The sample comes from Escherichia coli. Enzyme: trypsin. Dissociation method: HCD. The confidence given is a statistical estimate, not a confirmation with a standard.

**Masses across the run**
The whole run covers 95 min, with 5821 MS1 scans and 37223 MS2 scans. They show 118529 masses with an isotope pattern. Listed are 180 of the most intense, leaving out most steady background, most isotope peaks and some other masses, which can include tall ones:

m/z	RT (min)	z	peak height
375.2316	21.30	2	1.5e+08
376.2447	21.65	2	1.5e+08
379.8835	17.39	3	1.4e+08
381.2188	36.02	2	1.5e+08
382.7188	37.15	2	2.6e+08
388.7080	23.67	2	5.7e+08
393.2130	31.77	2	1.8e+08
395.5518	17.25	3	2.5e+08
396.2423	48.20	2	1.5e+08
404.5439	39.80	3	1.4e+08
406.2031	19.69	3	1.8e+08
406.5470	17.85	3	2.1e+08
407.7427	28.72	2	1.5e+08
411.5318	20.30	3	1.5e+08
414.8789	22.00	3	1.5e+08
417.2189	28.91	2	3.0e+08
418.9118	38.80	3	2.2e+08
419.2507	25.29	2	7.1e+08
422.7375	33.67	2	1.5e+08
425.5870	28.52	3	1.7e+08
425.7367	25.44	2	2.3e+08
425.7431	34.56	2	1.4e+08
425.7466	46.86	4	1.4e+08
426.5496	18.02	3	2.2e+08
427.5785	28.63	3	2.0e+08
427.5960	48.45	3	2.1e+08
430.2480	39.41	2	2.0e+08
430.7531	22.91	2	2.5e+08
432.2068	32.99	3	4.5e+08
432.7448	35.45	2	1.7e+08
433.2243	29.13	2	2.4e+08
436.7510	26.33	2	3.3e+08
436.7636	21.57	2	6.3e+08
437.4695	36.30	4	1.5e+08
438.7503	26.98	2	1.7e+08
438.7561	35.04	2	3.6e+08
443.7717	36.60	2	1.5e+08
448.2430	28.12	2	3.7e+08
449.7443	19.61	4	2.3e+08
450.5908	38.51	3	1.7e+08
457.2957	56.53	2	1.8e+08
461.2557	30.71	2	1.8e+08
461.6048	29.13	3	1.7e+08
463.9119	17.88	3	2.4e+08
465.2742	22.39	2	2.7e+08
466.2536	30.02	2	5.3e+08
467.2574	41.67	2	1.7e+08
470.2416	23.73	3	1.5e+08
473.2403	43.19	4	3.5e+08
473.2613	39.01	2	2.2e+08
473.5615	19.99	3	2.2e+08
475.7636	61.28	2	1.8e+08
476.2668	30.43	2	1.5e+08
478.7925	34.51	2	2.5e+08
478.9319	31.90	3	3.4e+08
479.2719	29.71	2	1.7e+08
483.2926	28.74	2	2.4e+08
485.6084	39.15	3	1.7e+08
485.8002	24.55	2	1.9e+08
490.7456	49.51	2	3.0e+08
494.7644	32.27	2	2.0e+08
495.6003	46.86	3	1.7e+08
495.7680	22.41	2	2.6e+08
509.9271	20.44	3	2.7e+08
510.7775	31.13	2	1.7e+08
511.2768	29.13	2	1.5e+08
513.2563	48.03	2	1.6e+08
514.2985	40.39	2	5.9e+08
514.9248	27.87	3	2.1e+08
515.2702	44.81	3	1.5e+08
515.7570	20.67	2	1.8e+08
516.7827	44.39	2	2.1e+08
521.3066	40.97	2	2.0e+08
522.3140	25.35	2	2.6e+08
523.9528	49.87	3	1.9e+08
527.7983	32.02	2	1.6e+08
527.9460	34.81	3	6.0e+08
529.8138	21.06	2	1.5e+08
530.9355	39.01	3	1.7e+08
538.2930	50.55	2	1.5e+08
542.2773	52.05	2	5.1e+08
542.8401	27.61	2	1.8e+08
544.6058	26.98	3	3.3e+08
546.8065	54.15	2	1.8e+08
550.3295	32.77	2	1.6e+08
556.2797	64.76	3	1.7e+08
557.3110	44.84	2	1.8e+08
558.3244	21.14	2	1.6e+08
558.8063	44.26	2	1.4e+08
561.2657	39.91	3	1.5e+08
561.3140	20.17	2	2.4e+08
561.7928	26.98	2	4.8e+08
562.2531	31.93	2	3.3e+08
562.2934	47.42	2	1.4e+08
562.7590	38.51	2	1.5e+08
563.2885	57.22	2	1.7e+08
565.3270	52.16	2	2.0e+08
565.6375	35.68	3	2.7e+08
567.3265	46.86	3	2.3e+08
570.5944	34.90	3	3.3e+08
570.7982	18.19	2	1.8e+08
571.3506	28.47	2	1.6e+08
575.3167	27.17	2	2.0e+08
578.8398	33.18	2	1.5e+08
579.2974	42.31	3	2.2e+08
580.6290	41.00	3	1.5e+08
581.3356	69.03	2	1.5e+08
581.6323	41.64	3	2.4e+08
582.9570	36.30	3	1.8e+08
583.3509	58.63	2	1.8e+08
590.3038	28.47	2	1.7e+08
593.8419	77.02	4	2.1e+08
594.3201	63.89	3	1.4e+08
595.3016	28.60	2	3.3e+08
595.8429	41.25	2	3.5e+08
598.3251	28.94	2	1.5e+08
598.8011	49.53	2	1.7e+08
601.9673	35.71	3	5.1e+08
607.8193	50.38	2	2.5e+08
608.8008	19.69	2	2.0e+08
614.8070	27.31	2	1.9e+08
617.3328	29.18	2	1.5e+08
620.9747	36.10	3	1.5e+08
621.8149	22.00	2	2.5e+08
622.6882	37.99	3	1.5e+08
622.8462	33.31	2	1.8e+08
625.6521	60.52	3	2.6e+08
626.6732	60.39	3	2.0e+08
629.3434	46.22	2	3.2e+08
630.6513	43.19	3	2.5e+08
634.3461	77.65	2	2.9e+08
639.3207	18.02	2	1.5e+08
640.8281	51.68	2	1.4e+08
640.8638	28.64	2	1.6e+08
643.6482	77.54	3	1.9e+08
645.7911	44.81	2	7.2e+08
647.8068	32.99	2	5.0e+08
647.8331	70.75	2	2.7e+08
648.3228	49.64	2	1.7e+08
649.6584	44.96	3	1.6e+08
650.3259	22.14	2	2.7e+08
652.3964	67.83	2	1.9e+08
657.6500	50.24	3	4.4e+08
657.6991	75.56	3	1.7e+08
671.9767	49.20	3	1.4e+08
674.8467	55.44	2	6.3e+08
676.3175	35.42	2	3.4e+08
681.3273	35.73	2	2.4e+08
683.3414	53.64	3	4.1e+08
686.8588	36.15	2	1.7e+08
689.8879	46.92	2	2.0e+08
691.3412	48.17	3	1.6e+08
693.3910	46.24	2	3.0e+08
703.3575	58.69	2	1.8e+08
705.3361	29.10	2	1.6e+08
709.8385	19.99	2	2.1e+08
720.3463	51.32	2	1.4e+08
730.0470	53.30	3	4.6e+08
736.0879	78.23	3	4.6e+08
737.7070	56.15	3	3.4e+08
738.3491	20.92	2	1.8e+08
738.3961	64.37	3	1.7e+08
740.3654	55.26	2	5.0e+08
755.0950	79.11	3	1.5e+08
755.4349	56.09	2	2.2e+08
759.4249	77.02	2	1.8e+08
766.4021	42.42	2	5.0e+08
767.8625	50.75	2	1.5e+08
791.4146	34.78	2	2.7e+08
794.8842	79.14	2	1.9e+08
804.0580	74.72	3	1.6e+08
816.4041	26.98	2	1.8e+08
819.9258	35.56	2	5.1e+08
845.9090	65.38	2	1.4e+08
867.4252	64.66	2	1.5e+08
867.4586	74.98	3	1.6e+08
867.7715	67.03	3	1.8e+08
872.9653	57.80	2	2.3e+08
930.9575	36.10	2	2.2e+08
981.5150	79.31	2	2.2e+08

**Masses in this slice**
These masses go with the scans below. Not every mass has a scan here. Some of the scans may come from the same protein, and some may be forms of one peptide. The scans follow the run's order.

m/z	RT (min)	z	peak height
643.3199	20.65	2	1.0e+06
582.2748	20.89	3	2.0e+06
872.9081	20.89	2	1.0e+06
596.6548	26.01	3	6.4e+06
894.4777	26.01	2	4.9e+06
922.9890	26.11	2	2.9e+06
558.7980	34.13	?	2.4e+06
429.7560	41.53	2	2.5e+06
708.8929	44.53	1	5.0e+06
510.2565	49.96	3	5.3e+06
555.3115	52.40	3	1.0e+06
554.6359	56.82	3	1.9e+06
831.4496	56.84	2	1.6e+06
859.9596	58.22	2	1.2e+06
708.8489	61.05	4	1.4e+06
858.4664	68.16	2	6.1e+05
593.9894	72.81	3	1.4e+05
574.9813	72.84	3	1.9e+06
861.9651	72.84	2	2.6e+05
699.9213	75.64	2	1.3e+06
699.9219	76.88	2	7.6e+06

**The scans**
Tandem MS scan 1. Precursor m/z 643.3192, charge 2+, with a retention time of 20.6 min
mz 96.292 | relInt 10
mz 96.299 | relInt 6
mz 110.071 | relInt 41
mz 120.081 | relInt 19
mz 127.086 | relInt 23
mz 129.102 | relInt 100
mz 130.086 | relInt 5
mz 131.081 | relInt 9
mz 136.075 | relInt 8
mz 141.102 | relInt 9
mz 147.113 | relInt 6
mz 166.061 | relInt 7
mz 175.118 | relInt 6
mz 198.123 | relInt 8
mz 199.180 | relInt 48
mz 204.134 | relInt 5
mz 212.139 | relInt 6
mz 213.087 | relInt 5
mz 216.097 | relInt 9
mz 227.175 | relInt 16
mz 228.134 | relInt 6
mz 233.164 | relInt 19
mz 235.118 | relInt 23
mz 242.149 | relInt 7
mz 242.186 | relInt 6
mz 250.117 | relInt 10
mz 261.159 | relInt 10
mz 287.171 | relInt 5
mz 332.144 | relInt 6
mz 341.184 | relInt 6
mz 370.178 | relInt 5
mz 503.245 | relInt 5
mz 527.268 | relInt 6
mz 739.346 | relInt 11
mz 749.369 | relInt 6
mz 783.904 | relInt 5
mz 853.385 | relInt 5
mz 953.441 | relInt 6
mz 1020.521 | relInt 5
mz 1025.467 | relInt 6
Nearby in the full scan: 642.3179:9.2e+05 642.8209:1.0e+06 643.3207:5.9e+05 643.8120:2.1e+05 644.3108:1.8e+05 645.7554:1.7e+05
Marked peaks:
* 175.118 = y1
* 527.268 = y4
* 739.346 = y6
* 370.178 = y6 2+
* 853.385 = y7
* 1025.467 = y9
* 261.159 = b2
* 233.164 = a2
* 110.071 = H immonium
* 120.081 = F immonium
Putative peptide: FIATNPDTH[+57.0215]GR
Certainty: 0.70
Source protein: Ribonucleotide monophosphatase NagD (nagD, P0AF25), if the peptide is right

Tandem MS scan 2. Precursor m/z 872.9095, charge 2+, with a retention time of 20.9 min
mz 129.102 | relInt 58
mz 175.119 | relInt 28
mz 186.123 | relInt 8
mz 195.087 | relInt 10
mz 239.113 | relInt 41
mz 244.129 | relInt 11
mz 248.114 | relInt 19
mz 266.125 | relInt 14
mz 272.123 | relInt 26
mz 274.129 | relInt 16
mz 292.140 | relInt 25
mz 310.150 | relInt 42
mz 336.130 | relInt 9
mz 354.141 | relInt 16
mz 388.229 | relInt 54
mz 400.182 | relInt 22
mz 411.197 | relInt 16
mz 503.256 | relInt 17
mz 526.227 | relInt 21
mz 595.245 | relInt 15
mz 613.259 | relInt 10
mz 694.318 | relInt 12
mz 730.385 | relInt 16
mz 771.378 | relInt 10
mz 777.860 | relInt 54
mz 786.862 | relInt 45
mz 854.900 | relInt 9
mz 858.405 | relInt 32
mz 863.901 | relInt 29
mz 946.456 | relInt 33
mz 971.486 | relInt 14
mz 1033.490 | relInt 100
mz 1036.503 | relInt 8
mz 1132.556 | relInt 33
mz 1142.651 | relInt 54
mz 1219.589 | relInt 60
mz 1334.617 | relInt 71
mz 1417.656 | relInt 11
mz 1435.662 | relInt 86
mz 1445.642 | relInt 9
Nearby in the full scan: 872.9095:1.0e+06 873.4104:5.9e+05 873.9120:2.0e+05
Marked peaks:
* 175.119 = y1
* 388.229 = y3
* 503.256 = y4
* 730.385 = y6
* 946.456 = y8
* 1033.490 = y9
* 1132.556 = y10
* 1219.589 = y11
* 1334.617 = y12
* 1435.662 = y13
* 786.862 = y14 2+
* 310.150 = b3
* 411.197 = b4
* 526.227 = b5
* 613.259 = b6
* 400.182 = b8 2+
* 1417.656 = y13-H2O
* 777.860 = y14-H2O 2+
* 292.140 = b3-H2O
* 595.245 = b6-H2O
* 694.318 = b7-H2O
* 863.901 = precursor-H2O 2+
* 239.113 = int(TH)
* 336.130 = int(HTD-H2O)
* 354.141 = int(HTD)
Putative peptide: ATHTDSVSSEQVDNVR
Certainty: 0.99
Source protein: GTP pyrophosphokinase (relA, P0AG22)

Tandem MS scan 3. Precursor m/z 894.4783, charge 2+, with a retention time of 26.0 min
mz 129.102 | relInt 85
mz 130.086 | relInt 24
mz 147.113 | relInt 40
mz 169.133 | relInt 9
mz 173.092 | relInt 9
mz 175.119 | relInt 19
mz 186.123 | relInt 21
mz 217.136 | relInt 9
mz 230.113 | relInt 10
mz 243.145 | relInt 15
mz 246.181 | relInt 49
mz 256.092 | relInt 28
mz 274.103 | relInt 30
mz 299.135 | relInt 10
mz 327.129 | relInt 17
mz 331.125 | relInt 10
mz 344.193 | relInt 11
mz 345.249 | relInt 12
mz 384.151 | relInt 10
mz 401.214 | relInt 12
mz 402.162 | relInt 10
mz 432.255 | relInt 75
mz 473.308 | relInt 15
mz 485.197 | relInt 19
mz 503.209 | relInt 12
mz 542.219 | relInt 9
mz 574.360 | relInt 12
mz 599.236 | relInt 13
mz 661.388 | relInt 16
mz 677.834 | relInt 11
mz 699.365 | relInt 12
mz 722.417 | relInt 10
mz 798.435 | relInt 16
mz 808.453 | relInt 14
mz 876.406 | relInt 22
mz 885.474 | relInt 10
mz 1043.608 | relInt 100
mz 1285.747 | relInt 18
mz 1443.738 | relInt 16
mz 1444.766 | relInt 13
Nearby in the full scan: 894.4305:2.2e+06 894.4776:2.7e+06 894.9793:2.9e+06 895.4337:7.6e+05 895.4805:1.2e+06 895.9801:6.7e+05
Marked peaks:
* 147.113 = y1
* 246.181 = y2
* 345.249 = y3
* 473.308 = y5
* 574.360 = y6
* 661.388 = y7
* 1043.608 = y11
* 1285.747 = y14
* 722.417 = y16 2+
* 808.453 = y18 2+
* 274.103 = b3
* 402.162 = b5
* 503.209 = b6
* 129.102 = y1-H2O
* 130.086 = y1-NH3
* 256.092 = b3-H2O
* 327.129 = b4-H2O
* 384.151 = b5-H2O
* 485.197 = b6-H2O
* 542.219 = b7-H2O
* 599.236 = b8-H2O
* 677.834 = b16-H2O 2+
* 885.474 = precursor-H2O 2+
* 173.092 = int(TA)
* 186.123 = int(GK)
* 230.113 = int(TAG)
* 243.145 = int(GGK)
* 344.193 = int(TGGK)
Putative peptide: GDTAGTGGKPATLSTGAVVK
Certainty: 0.99
Source protein: Elongation factor P (efp, P0A6N6)

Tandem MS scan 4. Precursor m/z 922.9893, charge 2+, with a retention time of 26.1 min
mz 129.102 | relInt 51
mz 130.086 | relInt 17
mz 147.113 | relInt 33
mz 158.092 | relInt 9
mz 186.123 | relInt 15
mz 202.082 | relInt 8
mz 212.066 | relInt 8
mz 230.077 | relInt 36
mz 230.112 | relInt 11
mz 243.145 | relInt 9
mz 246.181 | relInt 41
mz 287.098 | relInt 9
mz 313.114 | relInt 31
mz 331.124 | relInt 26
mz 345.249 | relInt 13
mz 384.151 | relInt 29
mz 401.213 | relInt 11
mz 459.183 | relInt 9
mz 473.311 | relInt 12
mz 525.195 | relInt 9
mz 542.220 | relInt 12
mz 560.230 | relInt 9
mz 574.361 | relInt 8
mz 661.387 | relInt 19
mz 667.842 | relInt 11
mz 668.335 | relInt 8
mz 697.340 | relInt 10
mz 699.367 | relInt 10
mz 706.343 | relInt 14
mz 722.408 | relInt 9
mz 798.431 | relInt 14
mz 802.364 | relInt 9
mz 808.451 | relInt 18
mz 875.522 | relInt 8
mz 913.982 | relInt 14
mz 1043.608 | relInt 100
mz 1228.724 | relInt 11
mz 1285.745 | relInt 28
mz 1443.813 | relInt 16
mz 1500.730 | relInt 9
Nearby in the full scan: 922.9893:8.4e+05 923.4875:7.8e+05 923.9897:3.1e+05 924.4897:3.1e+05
Compared with scan 3, this peptide measures about 57.02 Da heavier. Recurring here: scan 3's y3, y5, y6, y7, y11, y14, y16 2+ and y18 2+. Shifted by that mass: scan 3's b3 to 331.124, b5 to 459.183, b6 to 560.230.
Marked peaks:
* 147.113 = y1
* 246.181 = y2
* 345.249 = y3
* 473.311 = y5
* 574.361 = y6
* 661.387 = y7
* 875.522 = y9
* 1043.608 = y11
* 1228.724 = y13
* 1285.745 = y14
* 1443.813 = y16
* 722.408 = y16 2+
* 808.451 = y18 2+
* 230.077 = b2
* 331.124 = b3
* 459.183 = b5
* 560.230 = b6
* 802.364 = b9
* 1500.730 = b17
* 129.102 = y1-H2O
* 130.086 = y1-NH3
* 212.066 = b2-H2O
* 313.114 = b3-H2O
* 384.151 = b4-H2O
* 542.220 = b6-H2O
* 706.343 = b16-H2O 2+
* 202.082 = a2
* 913.982 = precursor-H2O 2+
* 186.123 = int(GK)
* 230.112 = int(TAG)
* 243.145 = int(GGK)
Putative peptide: [+57.0215]-GDTAGTGGKPATLSTGAVVK
Certainty: 0.70
Source protein: Elongation factor P (efp, P0A6N6), if the peptide is right

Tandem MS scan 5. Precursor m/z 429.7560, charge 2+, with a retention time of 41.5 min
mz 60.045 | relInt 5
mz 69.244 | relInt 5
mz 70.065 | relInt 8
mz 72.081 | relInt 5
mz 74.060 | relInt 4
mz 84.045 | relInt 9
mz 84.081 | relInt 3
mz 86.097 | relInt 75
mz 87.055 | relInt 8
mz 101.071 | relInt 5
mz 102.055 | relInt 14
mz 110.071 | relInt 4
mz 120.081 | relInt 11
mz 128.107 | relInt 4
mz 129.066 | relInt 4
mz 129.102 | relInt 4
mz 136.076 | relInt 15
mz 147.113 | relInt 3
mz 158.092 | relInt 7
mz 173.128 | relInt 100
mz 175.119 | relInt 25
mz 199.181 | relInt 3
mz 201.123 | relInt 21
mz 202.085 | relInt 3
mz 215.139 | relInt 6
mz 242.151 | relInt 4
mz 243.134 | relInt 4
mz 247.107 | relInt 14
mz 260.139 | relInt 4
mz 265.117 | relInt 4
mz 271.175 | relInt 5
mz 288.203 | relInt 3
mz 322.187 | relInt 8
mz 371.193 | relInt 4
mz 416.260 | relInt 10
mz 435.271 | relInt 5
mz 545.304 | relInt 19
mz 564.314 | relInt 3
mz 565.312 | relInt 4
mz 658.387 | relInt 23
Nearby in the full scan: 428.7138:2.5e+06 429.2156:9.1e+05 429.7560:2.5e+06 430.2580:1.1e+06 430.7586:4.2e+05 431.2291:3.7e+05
Marked peaks:
* 175.119 = y1
* 288.203 = y2
* 416.260 = y3
* 658.387 = y5
* 201.123 = b2
* 158.092 = y1-NH3
* 271.175 = y2-NH3
* 74.060 = a1
* 173.128 = a2
* 215.139 = int(EI-CO)
* 242.151 = int(IQ)
* 243.134 = int(EI)
* 371.193 = int(EIQ)
* 72.081 = V immonium
* 84.045 = E-H2O immonium
* 86.097 = L/I immonium
* 101.071 = Q immonium
* 102.055 = E immonium
Putative peptide: TVEIQIR
Certainty: 0.75
Other candidates: TVIEQIR, 0.05
These differ by one swap of neighbours.
Source protein: GTP pyrophosphokinase (relA, P0AG22), if the peptide is right

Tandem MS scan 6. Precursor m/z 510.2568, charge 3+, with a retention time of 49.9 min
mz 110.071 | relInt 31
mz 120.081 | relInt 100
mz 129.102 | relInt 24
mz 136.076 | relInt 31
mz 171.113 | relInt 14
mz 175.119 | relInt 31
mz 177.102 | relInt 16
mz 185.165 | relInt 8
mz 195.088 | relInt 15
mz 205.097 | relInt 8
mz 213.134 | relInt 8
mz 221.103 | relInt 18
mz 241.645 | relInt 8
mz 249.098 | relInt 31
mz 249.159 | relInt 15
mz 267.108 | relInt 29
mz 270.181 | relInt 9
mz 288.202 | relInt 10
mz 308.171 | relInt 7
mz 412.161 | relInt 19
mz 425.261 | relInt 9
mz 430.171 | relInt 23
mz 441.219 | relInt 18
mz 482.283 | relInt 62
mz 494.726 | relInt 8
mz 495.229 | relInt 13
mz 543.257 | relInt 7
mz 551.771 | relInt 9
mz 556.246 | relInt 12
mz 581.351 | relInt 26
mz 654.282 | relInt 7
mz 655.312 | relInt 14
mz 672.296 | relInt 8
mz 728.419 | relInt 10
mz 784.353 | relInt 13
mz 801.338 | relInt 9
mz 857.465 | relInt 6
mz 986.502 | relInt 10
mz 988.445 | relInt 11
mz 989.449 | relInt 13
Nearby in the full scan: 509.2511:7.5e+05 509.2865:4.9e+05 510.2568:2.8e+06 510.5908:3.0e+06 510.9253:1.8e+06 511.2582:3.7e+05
Marked peaks:
* 175.119 = y1
* 288.202 = y2
* 425.261 = y3
* 213.134 = y3 2+
* 482.283 = y4
* 241.645 = y4 2+
* 581.351 = y5
* 728.419 = y6
* 857.465 = y7
* 986.502 = y8
* 267.108 = b2
* 430.171 = b3
* 543.257 = b4
* 672.296 = b5
* 801.338 = b6
* 249.098 = b2-H2O
* 412.161 = b3-H2O
* 654.282 = b5-H2O
* 195.088 = int(GH)
* 308.171 = int(GHL)
* 110.071 = H immonium
* 120.081 = F immonium
* 136.076 = Y immonium
Putative peptide: EHYIEEFVGHLR
Certainty: 0.99
Source protein: GTP pyrophosphokinase (relA, P0AG22)

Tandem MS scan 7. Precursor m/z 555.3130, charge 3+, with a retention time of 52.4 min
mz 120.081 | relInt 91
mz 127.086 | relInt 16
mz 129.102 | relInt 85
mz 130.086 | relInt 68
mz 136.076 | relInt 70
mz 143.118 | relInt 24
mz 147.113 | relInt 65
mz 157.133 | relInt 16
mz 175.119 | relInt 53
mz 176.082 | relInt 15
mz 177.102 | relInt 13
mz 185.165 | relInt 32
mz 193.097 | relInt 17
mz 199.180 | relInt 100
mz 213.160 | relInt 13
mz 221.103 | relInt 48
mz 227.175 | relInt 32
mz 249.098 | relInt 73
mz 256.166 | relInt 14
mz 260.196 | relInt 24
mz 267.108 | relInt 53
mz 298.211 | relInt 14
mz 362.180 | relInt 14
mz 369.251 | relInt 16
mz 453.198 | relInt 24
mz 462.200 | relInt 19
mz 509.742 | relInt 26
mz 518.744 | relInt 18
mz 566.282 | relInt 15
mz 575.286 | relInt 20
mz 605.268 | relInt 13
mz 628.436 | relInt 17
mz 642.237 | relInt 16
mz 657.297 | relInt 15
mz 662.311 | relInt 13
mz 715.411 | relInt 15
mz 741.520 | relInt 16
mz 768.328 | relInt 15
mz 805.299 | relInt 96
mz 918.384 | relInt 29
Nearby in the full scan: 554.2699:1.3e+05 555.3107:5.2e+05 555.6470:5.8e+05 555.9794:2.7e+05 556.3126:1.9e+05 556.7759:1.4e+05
Marked peaks:
* 147.113 = y1
* 260.196 = y2
* 628.436 = y6
* 741.520 = y7
* 267.108 = b2
* 462.200 = b7 2+
* 518.744 = b8 2+
* 575.286 = b9 2+
* 129.102 = y1-H2O
* 130.086 = y1-NH3
* 249.098 = b2-H2O
* 362.180 = b3-H2O
* 605.268 = b5-H2O
* 768.328 = b6-H2O
* 453.198 = b7-H2O 2+
* 509.742 = b8-H2O 2+
* 566.282 = b9-H2O 2+
* 199.180 = int(LL-CO)
* 227.175 = int(LL)
* 256.166 = int(LAA)
* 298.211 = int(LLA)
* 369.251 = int(LLAA)
* 136.076 = Y immonium
Putative peptide: EHIENYHLLLAALK
Certainty: 0.90
Source protein: HTH-type transcriptional regulator McbR (mcbR, P76114)

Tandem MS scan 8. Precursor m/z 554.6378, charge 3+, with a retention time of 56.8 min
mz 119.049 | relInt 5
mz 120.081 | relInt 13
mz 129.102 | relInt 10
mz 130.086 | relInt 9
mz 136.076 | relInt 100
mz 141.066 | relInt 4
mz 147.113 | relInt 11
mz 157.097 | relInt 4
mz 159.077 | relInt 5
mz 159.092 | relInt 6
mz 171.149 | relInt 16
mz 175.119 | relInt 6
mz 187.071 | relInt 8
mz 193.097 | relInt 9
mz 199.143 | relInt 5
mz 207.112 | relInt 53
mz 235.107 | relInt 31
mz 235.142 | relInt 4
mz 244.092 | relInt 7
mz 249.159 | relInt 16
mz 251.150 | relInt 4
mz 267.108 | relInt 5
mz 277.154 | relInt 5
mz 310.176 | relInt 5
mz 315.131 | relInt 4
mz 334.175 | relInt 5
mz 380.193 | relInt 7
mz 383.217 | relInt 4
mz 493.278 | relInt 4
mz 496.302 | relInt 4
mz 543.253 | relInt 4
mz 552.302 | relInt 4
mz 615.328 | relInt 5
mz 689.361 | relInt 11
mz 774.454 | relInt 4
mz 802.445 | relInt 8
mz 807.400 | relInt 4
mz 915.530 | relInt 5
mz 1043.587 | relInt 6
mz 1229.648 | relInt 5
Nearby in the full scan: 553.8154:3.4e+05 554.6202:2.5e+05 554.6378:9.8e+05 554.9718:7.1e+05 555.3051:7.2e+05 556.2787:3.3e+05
Marked peaks:
* 147.113 = y1
* 310.176 = y2
* 552.302 = y4
* 689.361 = y5
* 802.445 = y6
* 915.530 = y7
* 1043.587 = y9
* 1229.648 = y11
* 615.328 = y11 2+
* 235.107 = b2
* 334.175 = b3
* 129.102 = y1-H2O
* 130.086 = y1-NH3
* 207.112 = a2
* 157.097 = int(VG)
* 159.077 = int(GE-CO)
* 171.149 = int(VV-CO)
* 187.071 = int(GE)
* 199.143 = int(VV)
* 244.092 = int(GEG)
* 249.159 = int(LY-CO)
* 251.150 = int(IH)
* 267.108 = int(HE)
* 277.154 = int(LY)
* 315.131 = int(GEGA)
* 380.193 = int(IHE)
* 493.278 = int(LIHE)
* 543.253 = int(HELY)
* 136.076 = Y immonium
Putative peptide: AYVVGEGALIHELYK
Certainty: 0.99
Source protein: Ribonucleotide monophosphatase NagD (nagD, P0AF25)

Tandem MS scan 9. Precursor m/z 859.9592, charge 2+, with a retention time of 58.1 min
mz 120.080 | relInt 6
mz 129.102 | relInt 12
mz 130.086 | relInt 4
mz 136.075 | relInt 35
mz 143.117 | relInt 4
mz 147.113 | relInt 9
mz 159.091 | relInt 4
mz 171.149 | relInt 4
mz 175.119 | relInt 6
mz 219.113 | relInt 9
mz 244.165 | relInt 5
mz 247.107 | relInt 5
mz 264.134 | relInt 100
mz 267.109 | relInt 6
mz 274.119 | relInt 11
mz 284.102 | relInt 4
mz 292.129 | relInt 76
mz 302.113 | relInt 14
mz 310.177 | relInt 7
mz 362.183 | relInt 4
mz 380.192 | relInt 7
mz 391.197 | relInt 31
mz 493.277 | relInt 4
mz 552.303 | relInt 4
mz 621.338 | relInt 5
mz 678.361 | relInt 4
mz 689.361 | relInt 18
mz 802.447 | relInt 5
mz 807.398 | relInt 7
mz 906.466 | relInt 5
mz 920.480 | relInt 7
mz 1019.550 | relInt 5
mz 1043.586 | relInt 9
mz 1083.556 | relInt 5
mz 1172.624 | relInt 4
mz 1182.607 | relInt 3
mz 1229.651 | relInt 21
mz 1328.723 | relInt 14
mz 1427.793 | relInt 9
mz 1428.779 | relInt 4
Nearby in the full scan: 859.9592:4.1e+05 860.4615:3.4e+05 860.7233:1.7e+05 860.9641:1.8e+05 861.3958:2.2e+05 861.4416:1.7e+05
Relative to scan 8, the neutral mass is about 57.01 Da heavier. Shared peaks include that scan's y1, y2, y4, y5, y6, y9 and y11. Moved by the same mass: scan 8's b3 to 391.197.
Marked peaks:
* 147.113 = y1
* 310.177 = y2
* 552.303 = y4
* 689.361 = y5
* 802.447 = y6
* 1043.586 = y9
* 1172.624 = y10
* 1229.651 = y11
* 1328.723 = y12
* 1427.793 = y13
* 292.129 = b2
* 391.197 = b3
* 129.102 = y1-H2O
* 130.086 = y1-NH3
* 274.119 = b2-H2O
* 264.134 = a2
* 267.109 = int(HE)
* 362.183 = int(IHE-H2O)
* 380.192 = int(IHE)
* 493.277 = int(LIHE)
* 136.075 = Y immonium
Putative peptide: [+57.0215]-AYVVGEGALIHELYK
Certainty: 0.70
Source protein: Ribonucleotide monophosphatase NagD (nagD, P0AF25), if the peptide is right

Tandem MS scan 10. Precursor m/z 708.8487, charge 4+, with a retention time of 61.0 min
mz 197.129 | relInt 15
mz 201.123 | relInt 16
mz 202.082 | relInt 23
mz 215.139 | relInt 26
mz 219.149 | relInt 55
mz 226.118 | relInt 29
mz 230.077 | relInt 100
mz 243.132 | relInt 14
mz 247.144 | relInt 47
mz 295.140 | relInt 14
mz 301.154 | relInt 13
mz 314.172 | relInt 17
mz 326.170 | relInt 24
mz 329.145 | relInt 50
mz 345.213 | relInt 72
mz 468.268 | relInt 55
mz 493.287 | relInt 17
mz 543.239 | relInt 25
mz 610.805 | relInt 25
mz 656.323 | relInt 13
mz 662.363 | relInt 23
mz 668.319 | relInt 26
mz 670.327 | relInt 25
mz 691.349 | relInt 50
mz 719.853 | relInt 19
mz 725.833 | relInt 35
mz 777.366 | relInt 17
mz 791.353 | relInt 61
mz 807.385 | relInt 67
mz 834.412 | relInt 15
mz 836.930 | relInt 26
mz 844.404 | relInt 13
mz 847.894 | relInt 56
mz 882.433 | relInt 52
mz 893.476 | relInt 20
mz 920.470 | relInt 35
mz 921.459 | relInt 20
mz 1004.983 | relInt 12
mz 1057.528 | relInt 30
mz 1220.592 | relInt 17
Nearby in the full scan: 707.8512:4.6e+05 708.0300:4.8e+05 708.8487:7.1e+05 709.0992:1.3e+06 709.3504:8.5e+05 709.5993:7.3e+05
Marked peaks:
* 468.268 = y4
* 670.327 = y6
* 807.385 = y7
* 920.470 = y8
* 1057.528 = y9
* 1220.592 = y10
* 610.805 = y10 2+
* 719.853 = y12 2+
* 777.366 = y13 2+
* 882.433 = y15 2+
* 1004.983 = y18 2+
* 230.077 = b2
* 329.145 = b3
* 543.239 = b5
* 656.323 = b6
* 202.082 = a2
* 301.154 = a3
* 226.118 = int(PAG)
* 314.172 = int(DVV)
* 326.170 = int(DLP)
Putative peptide: [+57.0215]-GDVVDLPAGSTPLDFAYHIHSDVGHR
Certainty: 0.70
Source protein: GTP pyrophosphokinase (relA, P0AG22), if the peptide is right

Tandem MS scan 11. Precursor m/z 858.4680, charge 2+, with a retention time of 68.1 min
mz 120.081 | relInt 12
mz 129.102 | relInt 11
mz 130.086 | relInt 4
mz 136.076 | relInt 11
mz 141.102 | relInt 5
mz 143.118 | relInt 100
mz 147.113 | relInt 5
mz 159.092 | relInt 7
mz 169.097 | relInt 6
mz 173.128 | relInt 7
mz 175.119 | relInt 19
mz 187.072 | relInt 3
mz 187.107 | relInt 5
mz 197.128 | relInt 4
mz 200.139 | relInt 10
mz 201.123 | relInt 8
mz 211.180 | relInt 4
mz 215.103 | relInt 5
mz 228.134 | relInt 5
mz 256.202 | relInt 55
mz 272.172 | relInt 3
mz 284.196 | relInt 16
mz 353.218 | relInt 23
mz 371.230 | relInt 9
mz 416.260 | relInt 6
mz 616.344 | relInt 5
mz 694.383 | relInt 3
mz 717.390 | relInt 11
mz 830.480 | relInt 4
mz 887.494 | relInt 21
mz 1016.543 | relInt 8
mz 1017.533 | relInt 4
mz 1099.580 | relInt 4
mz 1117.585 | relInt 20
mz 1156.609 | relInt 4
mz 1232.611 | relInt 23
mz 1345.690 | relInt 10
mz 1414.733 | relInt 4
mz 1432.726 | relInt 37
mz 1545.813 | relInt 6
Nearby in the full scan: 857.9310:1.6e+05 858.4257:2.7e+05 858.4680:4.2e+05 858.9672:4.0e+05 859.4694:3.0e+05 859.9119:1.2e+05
Marked peaks:
* 175.119 = y1
* 416.260 = y3
* 616.344 = y5
* 717.390 = y6
* 830.480 = y7
* 887.494 = y8
* 1016.543 = y9
* 1117.585 = y10
* 1232.611 = y11
* 1345.690 = y12
* 1432.726 = y13
* 1545.813 = y14
* 284.196 = b2
* 371.230 = b3
* 1099.580 = y10-H2O
* 1414.733 = y13-H2O
* 353.218 = b3-H2O
* 143.118 = a1
* 256.202 = a2
* 173.128 = int(LS-CO)
* 187.072 = int(EG)
* 201.123 = int(LS)
Putative peptide: [+57.0215]-ILSIDTEGLTAEQIR
Certainty: 0.75
Source protein: Putative selenoprotein YdfZ (ydfZ, P64465), if the peptide is right

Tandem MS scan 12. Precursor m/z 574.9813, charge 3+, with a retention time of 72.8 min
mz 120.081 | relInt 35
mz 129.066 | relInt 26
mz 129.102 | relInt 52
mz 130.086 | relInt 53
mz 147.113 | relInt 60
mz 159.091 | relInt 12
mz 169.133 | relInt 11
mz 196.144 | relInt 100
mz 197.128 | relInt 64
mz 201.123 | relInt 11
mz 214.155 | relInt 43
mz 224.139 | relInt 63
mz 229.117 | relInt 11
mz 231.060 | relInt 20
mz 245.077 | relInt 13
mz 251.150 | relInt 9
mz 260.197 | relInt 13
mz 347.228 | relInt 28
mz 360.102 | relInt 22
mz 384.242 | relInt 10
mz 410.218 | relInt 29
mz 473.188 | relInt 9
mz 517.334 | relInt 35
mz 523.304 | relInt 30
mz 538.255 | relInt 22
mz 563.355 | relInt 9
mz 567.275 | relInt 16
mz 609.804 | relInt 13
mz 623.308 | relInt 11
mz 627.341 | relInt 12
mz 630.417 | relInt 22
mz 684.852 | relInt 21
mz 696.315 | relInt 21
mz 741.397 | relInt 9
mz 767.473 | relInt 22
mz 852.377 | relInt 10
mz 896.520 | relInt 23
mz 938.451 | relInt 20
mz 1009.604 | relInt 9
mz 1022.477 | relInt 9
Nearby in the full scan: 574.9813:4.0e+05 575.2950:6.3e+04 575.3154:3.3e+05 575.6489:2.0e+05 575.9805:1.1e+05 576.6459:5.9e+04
Marked peaks:
* 147.113 = y1
* 260.197 = y2
* 347.228 = y3
* 517.334 = y5
* 630.417 = y6
* 767.473 = y7
* 384.242 = y7 2+
* 896.520 = y8
* 1009.604 = y9
* 627.341 = y11 2+
* 684.852 = y12 2+
* 741.397 = y13 2+
* 129.102 = y1-H2O
* 130.086 = y1-NH3
* 224.139 = b2-H2O
* 567.275 = b5-H2O
* 696.315 = b6-H2O
* 938.451 = b8-H2O
* 538.255 = b9-H2O 2+
* 623.308 = b11-H2O 2+
* 214.155 = a2
* 201.123 = int(IS)
* 229.117 = int(LD)
* 231.060 = int(DD)
* 245.077 = int(DE)
* 251.150 = int(HL)
* 360.102 = int(DDE)
* 473.188 = int(LDDE)
Putative peptide: QILDDELEHLGISLK
Certainty: 0.99
Source protein: GTP pyrophosphokinase (relA, P0AG22)

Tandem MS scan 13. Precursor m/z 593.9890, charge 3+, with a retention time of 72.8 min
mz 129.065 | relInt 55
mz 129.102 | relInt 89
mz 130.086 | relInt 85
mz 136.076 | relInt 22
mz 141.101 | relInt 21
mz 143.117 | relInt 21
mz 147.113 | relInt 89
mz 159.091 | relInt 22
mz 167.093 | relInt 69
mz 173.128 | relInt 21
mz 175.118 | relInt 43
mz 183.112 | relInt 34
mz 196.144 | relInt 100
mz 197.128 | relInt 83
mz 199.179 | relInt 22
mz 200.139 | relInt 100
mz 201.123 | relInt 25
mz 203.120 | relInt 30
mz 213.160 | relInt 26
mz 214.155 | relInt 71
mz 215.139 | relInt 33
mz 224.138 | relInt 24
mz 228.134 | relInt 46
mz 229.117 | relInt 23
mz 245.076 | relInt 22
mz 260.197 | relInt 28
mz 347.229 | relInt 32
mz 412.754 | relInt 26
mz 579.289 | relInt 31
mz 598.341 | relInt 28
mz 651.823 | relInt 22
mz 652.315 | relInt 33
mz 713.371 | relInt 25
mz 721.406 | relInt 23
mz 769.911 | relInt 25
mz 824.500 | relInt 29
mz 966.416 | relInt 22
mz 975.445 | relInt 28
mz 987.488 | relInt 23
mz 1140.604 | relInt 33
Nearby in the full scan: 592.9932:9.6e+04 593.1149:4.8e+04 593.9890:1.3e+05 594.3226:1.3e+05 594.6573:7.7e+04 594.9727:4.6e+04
Compared with scan 12, the neutral mass is about 57.02 Da heavier. The peaks in common include scan 12's y1, y2 and y3. Moved by the same mass, divided by the ion's charge: that scan's y7 to 824.500, y7 2+ to 412.754, y12 2+ to 713.371, y13 2+ to 769.911.
Marked peaks:
* 147.113 = y1
* 260.197 = y2
* 347.229 = y3
* 824.500 = y7
* 412.754 = y7 2+
* 598.341 = y10 2+
* 713.371 = y12 2+
* 769.911 = y13 2+
* 129.102 = y1-H2O
* 130.086 = y1-NH3
* 224.138 = b2-H2O
* 651.823 = b11-H2O 2+
* 652.315 = b11-NH3 2+
* 214.155 = a2
Putative peptide: QILDDELEH[+57.0215]LGISLK
Certainty: 0.70
Source protein: GTP pyrophosphokinase (relA, P0AG22), if the peptide is right

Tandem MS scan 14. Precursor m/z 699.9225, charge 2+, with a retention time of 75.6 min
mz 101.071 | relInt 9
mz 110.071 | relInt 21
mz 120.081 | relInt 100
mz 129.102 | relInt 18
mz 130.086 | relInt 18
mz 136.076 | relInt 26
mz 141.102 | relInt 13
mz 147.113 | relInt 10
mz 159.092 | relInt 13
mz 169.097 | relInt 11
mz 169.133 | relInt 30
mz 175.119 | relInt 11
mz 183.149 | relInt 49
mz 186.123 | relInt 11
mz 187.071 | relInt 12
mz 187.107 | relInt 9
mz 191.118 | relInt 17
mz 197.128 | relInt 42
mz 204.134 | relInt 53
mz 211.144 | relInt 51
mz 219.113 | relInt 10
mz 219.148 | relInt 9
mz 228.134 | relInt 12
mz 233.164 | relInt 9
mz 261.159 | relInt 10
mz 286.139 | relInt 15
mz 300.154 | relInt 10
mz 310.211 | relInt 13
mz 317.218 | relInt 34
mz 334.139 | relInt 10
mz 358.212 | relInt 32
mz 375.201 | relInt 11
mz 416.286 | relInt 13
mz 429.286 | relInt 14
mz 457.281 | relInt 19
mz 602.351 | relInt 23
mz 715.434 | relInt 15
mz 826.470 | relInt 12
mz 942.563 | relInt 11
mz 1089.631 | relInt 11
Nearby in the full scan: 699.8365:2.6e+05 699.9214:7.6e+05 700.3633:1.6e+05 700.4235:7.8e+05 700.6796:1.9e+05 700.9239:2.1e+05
Marked peaks: no assignments
Putative peptide: unknown

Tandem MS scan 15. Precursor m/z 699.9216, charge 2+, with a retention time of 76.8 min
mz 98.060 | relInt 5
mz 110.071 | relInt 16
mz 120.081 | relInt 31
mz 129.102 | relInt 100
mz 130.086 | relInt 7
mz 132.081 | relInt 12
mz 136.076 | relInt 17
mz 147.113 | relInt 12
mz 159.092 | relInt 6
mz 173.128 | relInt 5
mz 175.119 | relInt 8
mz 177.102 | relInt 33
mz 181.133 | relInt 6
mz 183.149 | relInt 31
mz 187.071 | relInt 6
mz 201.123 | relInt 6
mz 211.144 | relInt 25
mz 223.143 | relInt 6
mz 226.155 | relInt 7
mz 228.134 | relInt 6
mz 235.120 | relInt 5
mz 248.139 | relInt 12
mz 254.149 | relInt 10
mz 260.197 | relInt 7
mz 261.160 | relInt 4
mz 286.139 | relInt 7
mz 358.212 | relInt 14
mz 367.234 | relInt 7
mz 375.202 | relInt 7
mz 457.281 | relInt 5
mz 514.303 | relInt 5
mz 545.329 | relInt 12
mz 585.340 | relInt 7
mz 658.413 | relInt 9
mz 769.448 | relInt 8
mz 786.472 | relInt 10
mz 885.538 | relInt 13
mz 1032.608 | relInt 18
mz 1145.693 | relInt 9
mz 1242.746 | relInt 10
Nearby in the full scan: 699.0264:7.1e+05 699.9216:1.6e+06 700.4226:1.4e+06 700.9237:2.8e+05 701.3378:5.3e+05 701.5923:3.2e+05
Marked peaks:
* 147.113 = y1
* 260.197 = y2
* 545.329 = y5
* 658.413 = y6
* 786.472 = y7
* 885.538 = y8
* 1032.608 = y9
* 1145.693 = y10
* 1242.746 = y11
* 254.149 = b2
* 367.234 = b3
* 514.303 = b4
* 130.086 = y1-NH3
* 769.448 = y7-NH3
* 129.102 = a1
* 226.155 = a2
* 183.149 = int(PL-CO)
* 187.071 = int(GE)
* 211.144 = int(PL)
* 228.134 = int(VQ)
* 261.160 = int(LF)
* 286.139 = int(GEV)
* 358.212 = int(PLF)
* 375.202 = int(FVQ)
* 457.281 = int(PLFV)
* 585.340 = int(PLFVQ)
* 120.081 = F immonium
Putative peptide: [+57.0215]-VPLFVQIGEVIK
Certainty: 0.90
Source protein: Elongation factor P (efp, P0A6N6)

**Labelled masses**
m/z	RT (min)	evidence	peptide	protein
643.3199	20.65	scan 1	FIATNPDTH[+57.0215]GR (uncertain)	nagD, if the peptide is right
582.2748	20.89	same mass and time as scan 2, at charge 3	ATHTDSVSSEQVDNVR	relA
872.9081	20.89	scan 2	ATHTDSVSSEQVDNVR	relA
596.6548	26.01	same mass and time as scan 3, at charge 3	GDTAGTGGKPATLSTGAVVK	efp
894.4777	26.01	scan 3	GDTAGTGGKPATLSTGAVVK	efp
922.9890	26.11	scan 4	[+57.0215]-GDTAGTGGKPATLSTGAVVK (uncertain)	efp, if the peptide is right
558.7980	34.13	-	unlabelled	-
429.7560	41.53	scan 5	TVEIQIR (uncertain)	relA, if the peptide is right
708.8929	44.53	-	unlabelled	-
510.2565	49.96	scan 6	EHYIEEFVGHLR	relA
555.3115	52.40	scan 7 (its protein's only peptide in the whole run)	EHIENYHLLLAALK	mcbR (rests on one peptide)
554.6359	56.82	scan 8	AYVVGEGALIHELYK	nagD
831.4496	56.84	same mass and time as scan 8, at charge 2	AYVVGEGALIHELYK	nagD
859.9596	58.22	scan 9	[+57.0215]-AYVVGEGALIHELYK (uncertain)	nagD, if the peptide is right
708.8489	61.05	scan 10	[+57.0215]-GDVVDLPAGSTPLDFAYHIHSDVGHR (uncertain)	relA, if the peptide is right
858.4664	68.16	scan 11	[+57.0215]-ILSIDTEGLTAEQIR (uncertain)	ydfZ, if the peptide is right
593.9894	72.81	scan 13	QILDDELEH[+57.0215]LGISLK (uncertain)	relA, if the peptide is right
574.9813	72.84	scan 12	QILDDELEHLGISLK	relA
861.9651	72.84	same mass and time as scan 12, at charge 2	QILDDELEHLGISLK	relA
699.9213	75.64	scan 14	unlabelled	-
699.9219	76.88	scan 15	[+57.0215]-VPLFVQIGEVIK	efp

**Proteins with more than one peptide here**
- Scans 2, 6 and 12: 3 peptides of GTP pyrophosphokinase (relA, P0AG22). These scans cover residues 121-136, 226-237 and 510-524 of its 744 residues. Scans 5, 10 and 13 may belong here too.
- Scans 3 and 15: 2 peptides of Elongation factor P (efp, P0A6N6). These scans cover residues 144-175 of its 188 residues. Scan 4 may belong here too.